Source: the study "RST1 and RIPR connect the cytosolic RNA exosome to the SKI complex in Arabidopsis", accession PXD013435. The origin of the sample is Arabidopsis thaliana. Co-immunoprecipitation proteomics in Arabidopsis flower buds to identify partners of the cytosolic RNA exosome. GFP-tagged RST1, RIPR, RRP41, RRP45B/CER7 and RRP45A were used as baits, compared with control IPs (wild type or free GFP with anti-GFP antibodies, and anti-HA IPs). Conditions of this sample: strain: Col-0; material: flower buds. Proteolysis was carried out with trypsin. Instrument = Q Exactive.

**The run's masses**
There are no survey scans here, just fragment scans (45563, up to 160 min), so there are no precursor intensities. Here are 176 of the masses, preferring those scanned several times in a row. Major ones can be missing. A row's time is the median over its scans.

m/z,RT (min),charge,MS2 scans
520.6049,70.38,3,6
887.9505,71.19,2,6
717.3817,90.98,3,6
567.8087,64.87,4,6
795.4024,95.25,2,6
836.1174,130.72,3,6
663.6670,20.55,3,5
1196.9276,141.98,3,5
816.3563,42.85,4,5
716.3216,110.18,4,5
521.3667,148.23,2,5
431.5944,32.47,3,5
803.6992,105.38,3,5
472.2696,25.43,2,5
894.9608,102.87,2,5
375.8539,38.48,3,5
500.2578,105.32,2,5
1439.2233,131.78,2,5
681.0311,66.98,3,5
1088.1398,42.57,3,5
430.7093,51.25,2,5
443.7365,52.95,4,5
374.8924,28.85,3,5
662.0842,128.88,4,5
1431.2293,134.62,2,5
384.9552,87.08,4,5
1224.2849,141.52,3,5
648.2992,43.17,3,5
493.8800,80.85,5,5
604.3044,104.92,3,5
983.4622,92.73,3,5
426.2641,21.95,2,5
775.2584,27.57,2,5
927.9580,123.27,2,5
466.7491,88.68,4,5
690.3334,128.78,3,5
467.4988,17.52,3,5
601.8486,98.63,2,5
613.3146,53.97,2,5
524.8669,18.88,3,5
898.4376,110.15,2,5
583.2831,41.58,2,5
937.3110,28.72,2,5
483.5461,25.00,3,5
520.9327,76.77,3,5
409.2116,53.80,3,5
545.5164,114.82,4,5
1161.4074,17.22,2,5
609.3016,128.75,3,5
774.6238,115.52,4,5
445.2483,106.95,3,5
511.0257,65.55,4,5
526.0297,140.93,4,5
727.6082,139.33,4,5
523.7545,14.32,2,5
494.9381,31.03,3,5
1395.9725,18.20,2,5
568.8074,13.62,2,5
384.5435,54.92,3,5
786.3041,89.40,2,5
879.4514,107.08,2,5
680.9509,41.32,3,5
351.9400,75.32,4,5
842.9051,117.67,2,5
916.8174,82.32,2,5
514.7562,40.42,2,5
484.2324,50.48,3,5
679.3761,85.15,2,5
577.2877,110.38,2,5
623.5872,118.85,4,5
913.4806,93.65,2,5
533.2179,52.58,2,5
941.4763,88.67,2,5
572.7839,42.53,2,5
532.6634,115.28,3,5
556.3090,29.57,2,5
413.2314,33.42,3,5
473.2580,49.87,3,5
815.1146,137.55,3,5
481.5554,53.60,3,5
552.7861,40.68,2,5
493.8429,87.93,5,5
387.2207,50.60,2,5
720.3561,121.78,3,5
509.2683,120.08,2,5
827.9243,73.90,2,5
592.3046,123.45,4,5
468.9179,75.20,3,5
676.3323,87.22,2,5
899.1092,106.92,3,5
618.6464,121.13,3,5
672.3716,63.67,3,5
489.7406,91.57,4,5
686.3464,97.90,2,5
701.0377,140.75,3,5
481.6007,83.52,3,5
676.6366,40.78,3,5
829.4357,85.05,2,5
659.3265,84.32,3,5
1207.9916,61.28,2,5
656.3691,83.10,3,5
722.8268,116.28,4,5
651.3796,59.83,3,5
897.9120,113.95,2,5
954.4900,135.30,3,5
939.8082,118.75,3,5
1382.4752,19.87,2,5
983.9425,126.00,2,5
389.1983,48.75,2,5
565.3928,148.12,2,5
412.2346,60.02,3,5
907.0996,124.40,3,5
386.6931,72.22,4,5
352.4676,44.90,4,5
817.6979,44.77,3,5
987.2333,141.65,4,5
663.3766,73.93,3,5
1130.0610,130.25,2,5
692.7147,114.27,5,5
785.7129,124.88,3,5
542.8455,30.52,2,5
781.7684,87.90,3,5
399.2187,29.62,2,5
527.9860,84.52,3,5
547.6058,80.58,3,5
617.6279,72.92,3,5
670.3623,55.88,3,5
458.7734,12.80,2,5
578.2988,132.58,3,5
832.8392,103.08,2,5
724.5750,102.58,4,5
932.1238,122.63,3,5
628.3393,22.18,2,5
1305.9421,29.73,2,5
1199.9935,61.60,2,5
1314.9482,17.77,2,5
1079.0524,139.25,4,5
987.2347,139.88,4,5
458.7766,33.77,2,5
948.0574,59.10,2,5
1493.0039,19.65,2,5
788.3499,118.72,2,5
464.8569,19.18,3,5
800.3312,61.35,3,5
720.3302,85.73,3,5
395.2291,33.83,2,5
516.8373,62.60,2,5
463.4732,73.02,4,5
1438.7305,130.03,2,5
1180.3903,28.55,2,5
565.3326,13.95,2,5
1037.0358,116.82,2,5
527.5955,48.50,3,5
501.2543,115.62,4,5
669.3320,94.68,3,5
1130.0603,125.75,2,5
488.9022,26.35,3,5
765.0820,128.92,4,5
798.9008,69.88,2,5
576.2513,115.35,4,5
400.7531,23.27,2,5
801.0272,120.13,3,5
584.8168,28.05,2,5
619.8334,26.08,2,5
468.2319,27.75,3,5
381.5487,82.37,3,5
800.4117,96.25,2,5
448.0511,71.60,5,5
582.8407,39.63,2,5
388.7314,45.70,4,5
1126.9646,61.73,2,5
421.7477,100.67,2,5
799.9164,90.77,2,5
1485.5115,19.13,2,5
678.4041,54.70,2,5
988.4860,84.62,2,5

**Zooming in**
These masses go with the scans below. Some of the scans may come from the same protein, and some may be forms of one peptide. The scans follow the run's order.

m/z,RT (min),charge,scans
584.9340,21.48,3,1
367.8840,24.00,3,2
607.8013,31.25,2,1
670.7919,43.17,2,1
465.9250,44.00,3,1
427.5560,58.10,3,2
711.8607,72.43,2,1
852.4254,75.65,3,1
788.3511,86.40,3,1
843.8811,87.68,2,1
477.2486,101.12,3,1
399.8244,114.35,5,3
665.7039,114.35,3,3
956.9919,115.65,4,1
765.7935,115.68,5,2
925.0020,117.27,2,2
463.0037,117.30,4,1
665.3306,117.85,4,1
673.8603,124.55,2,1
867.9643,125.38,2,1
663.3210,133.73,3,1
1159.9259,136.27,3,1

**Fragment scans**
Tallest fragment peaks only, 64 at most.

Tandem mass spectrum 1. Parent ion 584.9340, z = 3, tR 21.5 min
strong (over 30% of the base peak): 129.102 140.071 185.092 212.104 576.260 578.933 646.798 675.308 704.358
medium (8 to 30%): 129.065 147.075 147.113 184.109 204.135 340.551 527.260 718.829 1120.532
Proposed sequence: QTSSGATDSDVKENEGK (confidence 0.99)
From: Uncharacterized protein (C24_LOCUS18409, A0A5S9XU78)
Peak labels:
  578.933 p-H2O(3+)
  675.308 y13(2+)
  646.798 y12(2+)
  129.102 y1-H2O
  212.104 b2-H2O
  576.260 y5
  704.358 y6
  1120.532 y10
  147.113 y1
  204.135 y2
  718.829 y14(2+)
  129.065 GA internal

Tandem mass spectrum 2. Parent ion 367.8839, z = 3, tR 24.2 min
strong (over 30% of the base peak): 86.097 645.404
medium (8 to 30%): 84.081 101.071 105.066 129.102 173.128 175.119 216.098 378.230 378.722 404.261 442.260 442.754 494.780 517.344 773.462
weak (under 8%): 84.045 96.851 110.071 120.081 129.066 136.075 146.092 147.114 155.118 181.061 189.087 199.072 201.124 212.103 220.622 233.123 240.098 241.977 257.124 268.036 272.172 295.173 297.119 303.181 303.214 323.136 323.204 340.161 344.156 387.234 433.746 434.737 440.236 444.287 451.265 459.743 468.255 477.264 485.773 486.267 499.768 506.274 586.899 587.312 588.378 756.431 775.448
Proposed sequence: LSQQGAITKR (confidence 0.99)
From: ATPase 1, plasma membrane-type (AHA1, P20649) (or a close relative)
Peak labels:
  86.097 imm L/I
  645.404 y6
  442.754 y8-NH3(2+)
  494.780 y9(2+)
  773.462 y7
  216.098 SQ internal
  404.261 y3
  173.128 a2
  442.260 y8-H2O(2+)
  175.119 y1
  517.344 y4
  101.071 imm Q
  378.722 y7-NH3(2+)
  378.230 y7-H2O(2+)
  84.081 imm K-NH3
  84.045 imm Q-NH3
  323.204 y6(2+)
  201.124 b2
  387.234 y7(2+)
  756.431 y7-NH3
  129.066 GA internal
  303.214 y2
  485.773 y9-H2O(2+)
  588.378 y5
  451.265 y8(2+)
  344.156 SQQ internal
  486.267 y9-NH3(2+)
  257.124 QQ internal

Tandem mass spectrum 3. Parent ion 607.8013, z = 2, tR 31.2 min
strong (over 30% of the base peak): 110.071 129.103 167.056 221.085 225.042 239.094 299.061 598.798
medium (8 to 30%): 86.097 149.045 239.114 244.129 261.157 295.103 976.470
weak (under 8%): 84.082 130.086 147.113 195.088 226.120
Proposed sequence: HTNQLC(cam)SINK (confidence 0.90)
From: Patched family protein (ATNPC1, F4I9G5)
Peak labels:
  110.071 imm H
  129.103 y1-H2O
  598.798 p-H2O(2+)
  976.470 y8
  239.114 b2
  86.097 imm L/I
  244.129 y2-NH3
  261.157 y2
  84.082 imm K-NH3
  130.086 y1-NH3
  147.113 y1

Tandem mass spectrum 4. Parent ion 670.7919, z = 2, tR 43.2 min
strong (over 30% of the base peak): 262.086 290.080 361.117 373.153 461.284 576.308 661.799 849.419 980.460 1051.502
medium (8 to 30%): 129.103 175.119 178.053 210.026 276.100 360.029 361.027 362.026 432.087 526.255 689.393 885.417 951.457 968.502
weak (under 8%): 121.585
Proposed sequence: C(cam)EAMC(cam)IDGTKR (confidence 0.99)
From: Eukaryotic translation initiation factor 4C (At2g04520, A0A178VW73)
Peak labels:
  361.117 b3
  1051.502 y9
  849.419 y7
  290.080 b2
  980.460 y8
  461.284 y4
  262.086 a2
  576.308 y5
  689.393 y6
  526.255 y9(2+)
  175.119 y1

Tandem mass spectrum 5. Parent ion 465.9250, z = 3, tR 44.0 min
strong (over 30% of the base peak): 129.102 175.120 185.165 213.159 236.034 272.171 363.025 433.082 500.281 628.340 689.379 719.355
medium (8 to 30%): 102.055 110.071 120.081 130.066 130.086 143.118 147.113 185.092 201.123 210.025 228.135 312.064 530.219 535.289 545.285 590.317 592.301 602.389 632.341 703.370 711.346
Proposed sequence: VLKENPSQVEPR (confidence 0.80); none of these (confidence 0.20)
From: Probable inactive ATP-dependent zinc metalloprotease FTSHI 1, chloroplastic (FTSHI1, O22993), if the peptide is right
Peak labels:
  185.165 a2
  272.171 y2
  628.340 y5
  500.281 y4
  175.120 y1
  213.159 b2
  592.301 y10(2+)
  102.055 imm E

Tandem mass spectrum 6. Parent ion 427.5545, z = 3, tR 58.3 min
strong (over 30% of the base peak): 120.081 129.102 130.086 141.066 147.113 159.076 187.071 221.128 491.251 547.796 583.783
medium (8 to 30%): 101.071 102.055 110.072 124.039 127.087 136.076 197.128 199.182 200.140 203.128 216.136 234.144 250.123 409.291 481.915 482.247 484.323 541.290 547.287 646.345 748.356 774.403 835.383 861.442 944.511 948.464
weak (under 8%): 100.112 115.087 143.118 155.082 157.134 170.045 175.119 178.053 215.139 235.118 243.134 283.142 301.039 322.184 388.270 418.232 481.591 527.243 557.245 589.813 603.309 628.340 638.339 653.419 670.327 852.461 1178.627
Proposed sequence: GELEYRGELSK (confidence 0.99)
From: Acetyl-coenzyme A carboxylase carboxyl transferase subunit beta, chloroplastic (accD, P56765)
Peak labels:
  547.796 y9(2+)
  159.076 a2
  129.102 y1-H2O
  491.251 y8(2+)
  147.113 y1
  187.071 b2
  130.086 y1-NH3
  748.356 b6
  102.055 imm E
  234.144 y2
  482.247 y8-H2O(2+)
  136.076 imm Y
  216.136 y2-H2O
  603.309 y10-H2O(2+)
  852.461 y7

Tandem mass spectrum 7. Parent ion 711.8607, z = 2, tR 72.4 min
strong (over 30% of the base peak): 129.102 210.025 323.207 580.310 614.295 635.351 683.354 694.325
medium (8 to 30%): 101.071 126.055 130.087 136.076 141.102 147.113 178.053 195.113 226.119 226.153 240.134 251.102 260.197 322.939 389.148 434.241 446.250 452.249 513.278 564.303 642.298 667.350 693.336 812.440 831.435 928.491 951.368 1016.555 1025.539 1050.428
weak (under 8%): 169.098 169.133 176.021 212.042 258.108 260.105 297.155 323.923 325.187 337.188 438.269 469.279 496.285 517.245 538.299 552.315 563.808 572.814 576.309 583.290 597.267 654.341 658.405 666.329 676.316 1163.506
Proposed sequence: DYQDDKADVILK (confidence 0.99)
From: Eukaryotic translation initiation factor 4C (At2g04520, A0A178VW73)
Peak labels:
  129.102 y1-H2O
  147.113 y1
  260.197 y2
  251.102 a2
  101.071 imm Q
  136.076 imm Y
  1016.555 y9
  389.148 b3-H2O
  130.087 y1-NH3
  564.303 y10-NH3(2+)
  1050.428 b9
  951.368 b8
  572.814 y10(2+)
  658.405 y6
  654.341 y11(2+)
  563.808 y10-H2O(2+)
  1163.506 b10

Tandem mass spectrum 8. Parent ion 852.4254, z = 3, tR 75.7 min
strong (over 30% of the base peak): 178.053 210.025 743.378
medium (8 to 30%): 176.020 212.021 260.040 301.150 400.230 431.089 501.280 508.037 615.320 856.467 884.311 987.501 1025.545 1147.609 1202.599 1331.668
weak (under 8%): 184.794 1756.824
Proposed sequence: NSVNQQKPDTIQSQMLQNTPQR (confidence 0.90)
From: Patched family protein (ATNPC1, F4I9G5)
Peak labels:
  743.378 y6
  987.501 y8
  400.230 y3
  856.467 y7
  1202.599 y10
  301.150 b3
  615.320 y5
  501.280 y4

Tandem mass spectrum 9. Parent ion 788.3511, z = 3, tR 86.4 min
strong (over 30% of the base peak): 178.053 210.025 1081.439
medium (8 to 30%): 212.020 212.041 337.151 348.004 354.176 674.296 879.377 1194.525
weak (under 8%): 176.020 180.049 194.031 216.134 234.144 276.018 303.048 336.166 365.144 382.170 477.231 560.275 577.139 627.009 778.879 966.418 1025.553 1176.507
Proposed sequence: unidentified

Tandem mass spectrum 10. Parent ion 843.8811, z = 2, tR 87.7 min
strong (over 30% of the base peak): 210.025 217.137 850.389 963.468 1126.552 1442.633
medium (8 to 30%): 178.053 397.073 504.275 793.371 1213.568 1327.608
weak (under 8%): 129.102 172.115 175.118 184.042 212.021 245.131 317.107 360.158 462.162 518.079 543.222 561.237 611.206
Proposed sequence: MIDNSYLGSSDEVTR (confidence 0.90)
From: Phosphate transporter PHO1 homolog 5 (PHO1-H5, Q6R8G5)
Peak labels:
  850.389 y8
  963.468 y9
  217.137 a2
  1442.633 y13
  793.371 y7
  1213.568 y11
  1327.608 y12
  504.275 y4
  360.158 b3
  245.131 b2
  317.107 DNS internal
  561.237 b5
  175.118 y1
  543.222 b5-H2O

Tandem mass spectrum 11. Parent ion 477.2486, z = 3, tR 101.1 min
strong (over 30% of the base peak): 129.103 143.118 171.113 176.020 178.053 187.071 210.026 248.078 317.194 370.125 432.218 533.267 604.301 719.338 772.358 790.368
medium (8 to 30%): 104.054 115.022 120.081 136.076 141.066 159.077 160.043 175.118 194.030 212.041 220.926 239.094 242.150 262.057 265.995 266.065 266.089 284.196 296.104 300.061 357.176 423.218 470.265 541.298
Proposed sequence: ADIGIAVADATDAAR (confidence 0.99)
From: ATPase 1, plasma membrane-type (AHA1, P20649) (or a close relative)
Peak labels:
  790.368 y8
  533.267 y5
  432.218 y4
  719.338 y7
  143.118 IG-CO internal
  317.194 y3
  604.301 y6
  187.071 b2
  171.113 IG internal
  772.358 y8-H2O
  541.298 b6
  242.150 GIA internal
  357.176 b4
  159.077 a2
  470.265 b5
  175.118 y1
  284.196 IGI internal

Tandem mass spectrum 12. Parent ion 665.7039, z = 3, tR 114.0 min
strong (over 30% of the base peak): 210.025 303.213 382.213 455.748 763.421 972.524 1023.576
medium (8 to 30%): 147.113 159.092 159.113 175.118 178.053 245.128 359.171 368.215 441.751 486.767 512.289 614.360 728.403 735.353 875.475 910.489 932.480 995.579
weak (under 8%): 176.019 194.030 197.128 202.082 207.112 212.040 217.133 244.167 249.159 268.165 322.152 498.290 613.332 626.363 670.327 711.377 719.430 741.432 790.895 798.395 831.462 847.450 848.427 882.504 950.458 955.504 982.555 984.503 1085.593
Proposed sequence: AGIREVHFLPFNPVDKR (confidence 0.99)
From: ATPase 1, plasma membrane-type (AHA1, P20649) (or a close relative)
Peak labels:
  972.524 y8
  455.748 b8(2+)
  382.213 b7(2+)
  303.213 y2
  763.421 b7
  1023.576 b9
  614.360 y5
  512.289 b9(2+)
  728.403 y6
  486.767 y8(2+)
  175.118 y1
  875.475 y7
  910.489 b8
  359.171 PFN internal
  995.579 a9
  245.128 PF internal
  217.133 PF-CO internal
  626.363 b6
  711.377 y6-NH3
  955.504 y8-NH3
  197.128 PV internal

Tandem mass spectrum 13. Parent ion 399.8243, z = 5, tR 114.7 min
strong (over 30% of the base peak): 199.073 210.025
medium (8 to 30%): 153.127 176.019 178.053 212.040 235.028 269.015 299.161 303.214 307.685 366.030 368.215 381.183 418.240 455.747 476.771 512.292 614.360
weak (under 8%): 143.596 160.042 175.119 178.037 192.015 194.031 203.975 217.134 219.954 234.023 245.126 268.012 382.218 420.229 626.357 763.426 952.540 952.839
Same neutral mass as scan 12, at another charge. Recurring here: scan 12's b6, b7, b7(2+), b8(2+), b9(2+), y1, y2 and y5.
Proposed sequence: AGIREVHFLPFNPVDKR (confidence 0.99)
From: ATPase 1, plasma membrane-type (AHA1, P20649) (or a close relative)
Peak labels:
  303.214 y2
  614.360 y5
  418.240 y3
  455.747 b8(2+)
  512.292 b9(2+)
  307.685 y5(2+)
  175.119 y1
  626.357 b6
  763.426 b7
  382.218 b7(2+)
  143.596 y2-NH3(2+)

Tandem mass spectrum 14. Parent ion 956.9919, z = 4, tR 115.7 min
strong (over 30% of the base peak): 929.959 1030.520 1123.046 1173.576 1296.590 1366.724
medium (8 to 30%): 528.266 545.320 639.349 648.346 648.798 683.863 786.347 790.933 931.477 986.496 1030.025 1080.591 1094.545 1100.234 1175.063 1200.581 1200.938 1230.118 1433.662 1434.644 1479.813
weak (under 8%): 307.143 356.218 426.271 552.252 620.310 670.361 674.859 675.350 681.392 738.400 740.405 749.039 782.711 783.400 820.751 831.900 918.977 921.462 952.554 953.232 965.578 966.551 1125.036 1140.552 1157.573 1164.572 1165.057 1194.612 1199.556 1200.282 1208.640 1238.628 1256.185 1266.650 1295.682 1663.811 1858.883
Proposed sequence: LLEGDPLKVDQSALTGESLPVTKHPGQEVFSGSTC(cam)K (confidence 0.99)
From: ATPase 1, plasma membrane-type (AHA1, P20649) (or a close relative)
Peak labels:
  929.959 y17(2+)
  1296.590 y12
  1123.046 y21(2+)
  1173.576 y22(2+)
  1030.520 y19(2+) 13C
  1366.724 b13
  528.266 b5
  1030.025 y19(2+)
  1230.118 y23(2+)
  1433.662 y13
  1479.813 b14
  683.863 b13(2+)
  786.347 y7
  1094.545 y20(2+)
  1080.591 b10
  790.933 b15(2+)
  986.496 y18(2+)
  648.798 y12(2+)
  648.346 b12(2+)
  639.349 b12-H2O(2+)
  356.218 b3
  738.400 b7
  620.310 y17(3+)
  921.462 y17-NH3(2+)
  1165.057 y22-NH3(2+)
  307.143 y2
  965.578 b9
  1164.572 y22-H2O(2+)
  1256.185 b24-H2O(2+)
  426.271 PVTK internal
  740.405 b14(2+)
  552.252 y5
  1208.640 b11
  918.977 b18-NH3(2+)
  1200.282 y34(3+)
  674.859 b13-H2O(2+)
  1295.682 b12
  1858.883 y17
  1199.556 y11
  831.900 y15(2+)
  782.711 y22(3+)
  749.039 y21(3+)
  675.350 b13-NH3(2+)
  681.392 PLKVDQ internal

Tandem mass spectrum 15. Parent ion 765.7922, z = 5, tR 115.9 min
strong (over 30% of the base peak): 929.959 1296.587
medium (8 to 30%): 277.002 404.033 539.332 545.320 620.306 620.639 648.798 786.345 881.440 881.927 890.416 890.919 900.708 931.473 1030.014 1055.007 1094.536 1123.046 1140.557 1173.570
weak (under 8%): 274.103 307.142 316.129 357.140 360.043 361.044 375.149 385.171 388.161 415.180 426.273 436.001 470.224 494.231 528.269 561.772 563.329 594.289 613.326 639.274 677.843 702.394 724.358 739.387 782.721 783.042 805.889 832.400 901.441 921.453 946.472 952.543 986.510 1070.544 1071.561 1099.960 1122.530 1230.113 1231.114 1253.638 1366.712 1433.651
Same neutral mass as scan 14, in a different charge state and at about the same time. Recurring here: scan 14's y17(3+), y18(2+), y19(2+), y20(2+), y21(2+), y22(2+), y22(3+) and y23(2+).
Proposed sequence: LLEGDPLKVDQSALTGESLPVTKHPGQEVFSGSTC(cam)K (confidence 0.90)
From: ATPase 1, plasma membrane-type (AHA1, P20649) (or a close relative)
Peak labels:
  929.959 y17(2+)
  1296.587 y12
  1123.046 y21(2+)
  1173.570 y22(2+)
  786.345 y7
  1030.014 y19(2+)
  648.798 y12(2+)
  1094.536 y20(2+)
  620.639 y17(3+) 13C
  881.440 y16(2+)
  620.306 y17(3+)
  426.273 PVTK internal
  639.274 y6
  1433.651 y13
  782.721 y22(3+)
  307.142 y2
  1366.712 b13
  986.510 y18(2+)
  921.453 y17-NH3(2+)
  1230.113 y23(2+)
  563.329 PVTKH internal
  274.103 GES internal
  375.149 TGES internal
  528.269 b5
  415.180 LEGD internal

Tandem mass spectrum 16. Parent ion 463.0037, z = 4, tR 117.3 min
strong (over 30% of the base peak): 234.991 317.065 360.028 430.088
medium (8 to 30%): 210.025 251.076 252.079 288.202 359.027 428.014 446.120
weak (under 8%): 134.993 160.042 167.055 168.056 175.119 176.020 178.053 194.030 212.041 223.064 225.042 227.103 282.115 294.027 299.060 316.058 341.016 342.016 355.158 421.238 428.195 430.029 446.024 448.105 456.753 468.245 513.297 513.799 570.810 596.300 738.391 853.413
Proposed sequence: GAPEQILDLANARPDLR (confidence 0.90)
From: ATPase 1, plasma membrane-type (AHA1, P20649)
Peak labels:
  288.202 y2
  355.158 b4
  570.810 y10(2+)
  456.753 y8(2+)
  175.119 y1
  421.238 y7(2+)
  513.799 y9(2+) 13C
  513.297 y9(2+)
  596.300 b6

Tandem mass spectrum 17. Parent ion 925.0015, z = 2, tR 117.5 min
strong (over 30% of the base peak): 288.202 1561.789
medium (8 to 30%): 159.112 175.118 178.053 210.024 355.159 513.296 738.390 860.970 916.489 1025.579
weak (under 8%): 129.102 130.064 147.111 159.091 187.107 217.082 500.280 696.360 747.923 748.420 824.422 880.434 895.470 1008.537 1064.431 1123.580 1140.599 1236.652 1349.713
The same neutral mass as scan 16, at another charge and at about the same time. Shared peaks include scan 16's b4, y1, y2 and y9(2+).
Proposed sequence: GAPEQILDLANARPDLR (confidence 0.99)
From: ATPase 1, plasma membrane-type (AHA1, P20649)
Peak labels:
  288.202 y2
  1561.789 b15
  513.296 y9(2+)
  1025.579 y9
  860.970 y15(2+)
  175.118 y1
  916.489 p-NH3(2+)
  355.159 b4
  824.422 b8
  500.280 y4
  1236.652 y11-NH3
  1349.713 b13
  1008.537 b10
  895.470 y8-NH3
  1123.580 y10-NH3
  1140.599 y10
  748.420 y13(2+) 13C
  747.923 y13(2+)

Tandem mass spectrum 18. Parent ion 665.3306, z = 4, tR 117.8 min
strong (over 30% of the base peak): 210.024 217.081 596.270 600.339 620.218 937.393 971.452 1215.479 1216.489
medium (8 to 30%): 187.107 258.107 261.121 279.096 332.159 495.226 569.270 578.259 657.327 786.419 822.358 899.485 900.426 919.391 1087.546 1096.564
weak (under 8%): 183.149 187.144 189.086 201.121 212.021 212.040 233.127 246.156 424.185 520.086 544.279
Proposed sequence: ASRVENQDAIDAAMVGMLADPKEAR (confidence 0.90)
From: ATPase 1, plasma membrane-type (AHA1, P20649) (or a close relative)
Peak labels:
  600.339 y5
  971.452 b9
  1087.546 y10
  657.327 b6
  786.419 y7
  900.426 b8
  899.485 y8
  246.156 y2
  544.279 y10(2+)

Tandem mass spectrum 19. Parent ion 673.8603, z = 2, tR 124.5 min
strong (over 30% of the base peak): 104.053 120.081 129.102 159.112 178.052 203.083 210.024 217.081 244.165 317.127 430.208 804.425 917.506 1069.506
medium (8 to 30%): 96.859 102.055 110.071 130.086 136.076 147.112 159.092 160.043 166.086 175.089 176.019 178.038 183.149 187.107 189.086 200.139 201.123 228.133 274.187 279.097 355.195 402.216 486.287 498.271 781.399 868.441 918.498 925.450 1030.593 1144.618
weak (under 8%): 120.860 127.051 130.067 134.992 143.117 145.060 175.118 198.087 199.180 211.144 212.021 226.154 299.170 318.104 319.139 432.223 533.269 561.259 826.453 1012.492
Proposed sequence: MANLIGFNLEPK (confidence 0.99)
From: Eukaryotic translation initiation factor 3 subunit A (TIF3A1, Q9LD55)
Peak labels:
  804.425 y7
  317.127 b3
  244.165 y2
  917.506 y8
  129.102 y1-H2O
  120.081 imm F
  203.083 b2
  104.053 imm M
  430.208 b4
  402.216 a4
  147.112 y1
  175.089 a2
  130.086 y1-NH3
  486.287 y4
  1144.618 y10
  355.195 y3-H2O
  102.055 imm E
  1030.593 y9
  319.139 GFN internal
  226.154 y2-H2O
  432.223 IGFN internal
  299.170 ANL internal

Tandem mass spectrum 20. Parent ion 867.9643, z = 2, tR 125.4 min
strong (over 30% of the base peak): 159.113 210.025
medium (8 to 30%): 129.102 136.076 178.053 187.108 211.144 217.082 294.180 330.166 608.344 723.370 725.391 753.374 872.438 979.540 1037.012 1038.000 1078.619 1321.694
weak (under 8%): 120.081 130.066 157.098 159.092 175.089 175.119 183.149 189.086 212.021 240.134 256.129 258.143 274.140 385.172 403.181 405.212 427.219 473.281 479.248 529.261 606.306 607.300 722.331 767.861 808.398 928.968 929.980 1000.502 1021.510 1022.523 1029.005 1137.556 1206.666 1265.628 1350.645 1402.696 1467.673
Proposed sequence: GVEKDQVLLFAAMASR (confidence 0.99)
From: ATPase 1, plasma membrane-type (AHA1, P20649) (or a close relative)
Peak labels:
  129.102 a2
  979.540 y9
  1321.694 y12
  753.374 y7
  1078.619 y10
  725.391 y13(2+)
  1206.666 y11
  120.081 imm F
  157.098 b2
  175.119 y1
  529.261 b5
  606.306 y6
  258.143 a3

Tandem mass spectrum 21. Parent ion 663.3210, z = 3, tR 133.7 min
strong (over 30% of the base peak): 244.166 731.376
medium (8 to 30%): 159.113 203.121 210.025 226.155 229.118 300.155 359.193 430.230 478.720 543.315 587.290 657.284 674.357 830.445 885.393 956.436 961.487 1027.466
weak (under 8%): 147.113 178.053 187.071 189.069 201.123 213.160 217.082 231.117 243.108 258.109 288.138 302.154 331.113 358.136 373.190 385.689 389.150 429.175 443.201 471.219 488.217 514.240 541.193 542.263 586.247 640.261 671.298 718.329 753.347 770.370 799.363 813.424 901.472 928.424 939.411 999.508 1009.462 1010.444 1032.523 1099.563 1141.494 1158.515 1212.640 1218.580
Proposed sequence: VENQDAIDAAMVGMLADPK (confidence 0.99)
From: ATPase 1, plasma membrane-type (AHA1, P20649) (or a close relative)
Peak labels:
  244.166 y2
  731.376 y7
  830.445 y8
  1027.466 b10
  657.284 b6
  885.393 b8
  961.487 y9
  226.155 y2-H2O
  359.193 y3
  229.118 b2
  674.357 y6
  956.436 b9
  543.315 y5
  430.230 y4
  300.155 DAI internal
  203.121 MV-CO internal
  147.113 y1
  1010.444 b10-NH3
  586.247 b5
  201.123 a2
  640.261 b6-NH3
  288.138 MVG internal
  302.154 AMV internal
  1032.523 y10
  770.370 b7
  1158.515 b11
  939.411 b9-NH3
  358.136 NQD internal
  243.108 NQ internal
  258.109 DAA internal
  813.424 y8-NH3
  753.347 b7-NH3
  187.071 DA internal
  429.175 NQDA internal
  1009.462 b10-H2O
  471.219 b4
  373.190 AAMV internal
  1218.580 y12
  231.117 MV internal
  1141.494 b11-NH3
  189.069 GM internal
  389.150 DAAM internal

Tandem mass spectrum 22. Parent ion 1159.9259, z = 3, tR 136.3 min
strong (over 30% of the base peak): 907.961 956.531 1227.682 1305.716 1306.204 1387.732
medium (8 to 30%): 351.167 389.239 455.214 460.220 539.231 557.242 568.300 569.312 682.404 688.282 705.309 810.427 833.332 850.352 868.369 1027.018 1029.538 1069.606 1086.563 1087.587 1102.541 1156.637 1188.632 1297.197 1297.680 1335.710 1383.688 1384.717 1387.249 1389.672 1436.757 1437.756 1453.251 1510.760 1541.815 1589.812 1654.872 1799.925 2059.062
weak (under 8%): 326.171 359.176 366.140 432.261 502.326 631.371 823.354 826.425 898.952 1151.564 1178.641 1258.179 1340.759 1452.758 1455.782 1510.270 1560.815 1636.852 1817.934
Proposed sequence: LGMGTNMYPSAALLGTDKDSNIASIPVEELIEK (confidence 0.90)
From: ATPase 1, plasma membrane-type (AHA1, P20649)
Peak labels:
  956.531 y8
  1305.716 y25(2+)
  1227.682 y11
  557.242 b6-NH3
  1156.637 y10
  850.352 b8-H2O
  1387.249 y26(2+)
  1069.606 y9
  455.214 PVEE internal
  568.300 PVEEL internal
  1541.815 y14
  1437.756 y13-NH3
  688.282 b7-NH3
  868.369 b8
  1453.251 y27(2+) 13C
  705.309 b7
  1029.538 y19(2+)
  389.239 y3
  1297.197 y25-NH3(2+)
  460.220 b5
  631.371 y5
  502.326 y4
  1452.758 y27(2+)
  1340.759 y12
  326.171 PVE internal
  359.176 b4

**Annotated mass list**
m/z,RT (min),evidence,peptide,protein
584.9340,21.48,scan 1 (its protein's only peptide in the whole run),QTSSGATDSDVKENEGK,Uncharacterized protein (A0A5S9XU78) (rests on one peptide)
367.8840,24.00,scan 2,LSQQGAITKR,AHA1 (or a close relative)
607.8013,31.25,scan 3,HTNQLC(cam)SINK,ATNPC1
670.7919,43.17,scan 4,C(cam)EAMC(cam)IDGTKR,Eukaryotic translation initiation factor 4C (A0A178VW73)
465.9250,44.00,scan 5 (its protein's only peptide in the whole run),VLKENPSQVEPR (uncertain),"FTSHI1, if the peptide is right (rests on one peptide)"
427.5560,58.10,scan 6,GELEYRGELSK,accD
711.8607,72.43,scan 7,DYQDDKADVILK,Eukaryotic translation initiation factor 4C (A0A178VW73)
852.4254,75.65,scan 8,NSVNQQKPDTIQSQMLQNTPQR,ATNPC1
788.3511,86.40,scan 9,unknown,-
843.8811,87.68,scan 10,MIDNSYLGSSDEVTR,PHO1-H5
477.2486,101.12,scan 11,ADIGIAVADATDAAR,AHA1 (or a close relative)
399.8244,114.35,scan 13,AGIREVHFLPFNPVDKR,AHA1 (or a close relative)
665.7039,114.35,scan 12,AGIREVHFLPFNPVDKR,AHA1 (or a close relative)
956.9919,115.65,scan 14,LLEGDPLKVDQSALTGESLPVTKHPGQEVFSGSTC(cam)K,AHA1 (or a close relative)
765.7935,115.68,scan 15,LLEGDPLKVDQSALTGESLPVTKHPGQEVFSGSTC(cam)K,AHA1 (or a close relative)
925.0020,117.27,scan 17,GAPEQILDLANARPDLR,AHA1
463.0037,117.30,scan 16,GAPEQILDLANARPDLR,AHA1
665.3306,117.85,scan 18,ASRVENQDAIDAAMVGMLADPKEAR,AHA1 (or a close relative)
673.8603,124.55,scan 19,MANLIGFNLEPK,TIF3A1
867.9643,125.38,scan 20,GVEKDQVLLFAAMASR,AHA1 (or a close relative)
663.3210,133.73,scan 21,VENQDAIDAAMVGMLADPK,AHA1 (or a close relative)
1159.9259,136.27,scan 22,LGMGTNMYPSAALLGTDKDSNIASIPVEELIEK,AHA1

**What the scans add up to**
- Scans 2, 11, 12, 13, 14, 15, 16, 17, 18, 20, 21 and 22: 9 peptides of ATPase 1, plasma membrane-type (AHA1, P20649). These scans cover residues 168-203, 304-313, 352-406, 424-440, 525-557 and 599-613 of its 949 residues. 7 of the peptides could also come from a close relative.
- Scans 3 and 8: 2 peptides of Patched family protein (ATNPC1, F4I9G5). These scans cover residues 300-321 and 882-891 of its 1260 residues.
- Scans 4 and 7: 2 peptides of Eukaryotic translation initiation factor 4C (At2g04520, A0A178VW73). These scans cover residues 47-57 and 83-94 of its 145 residues.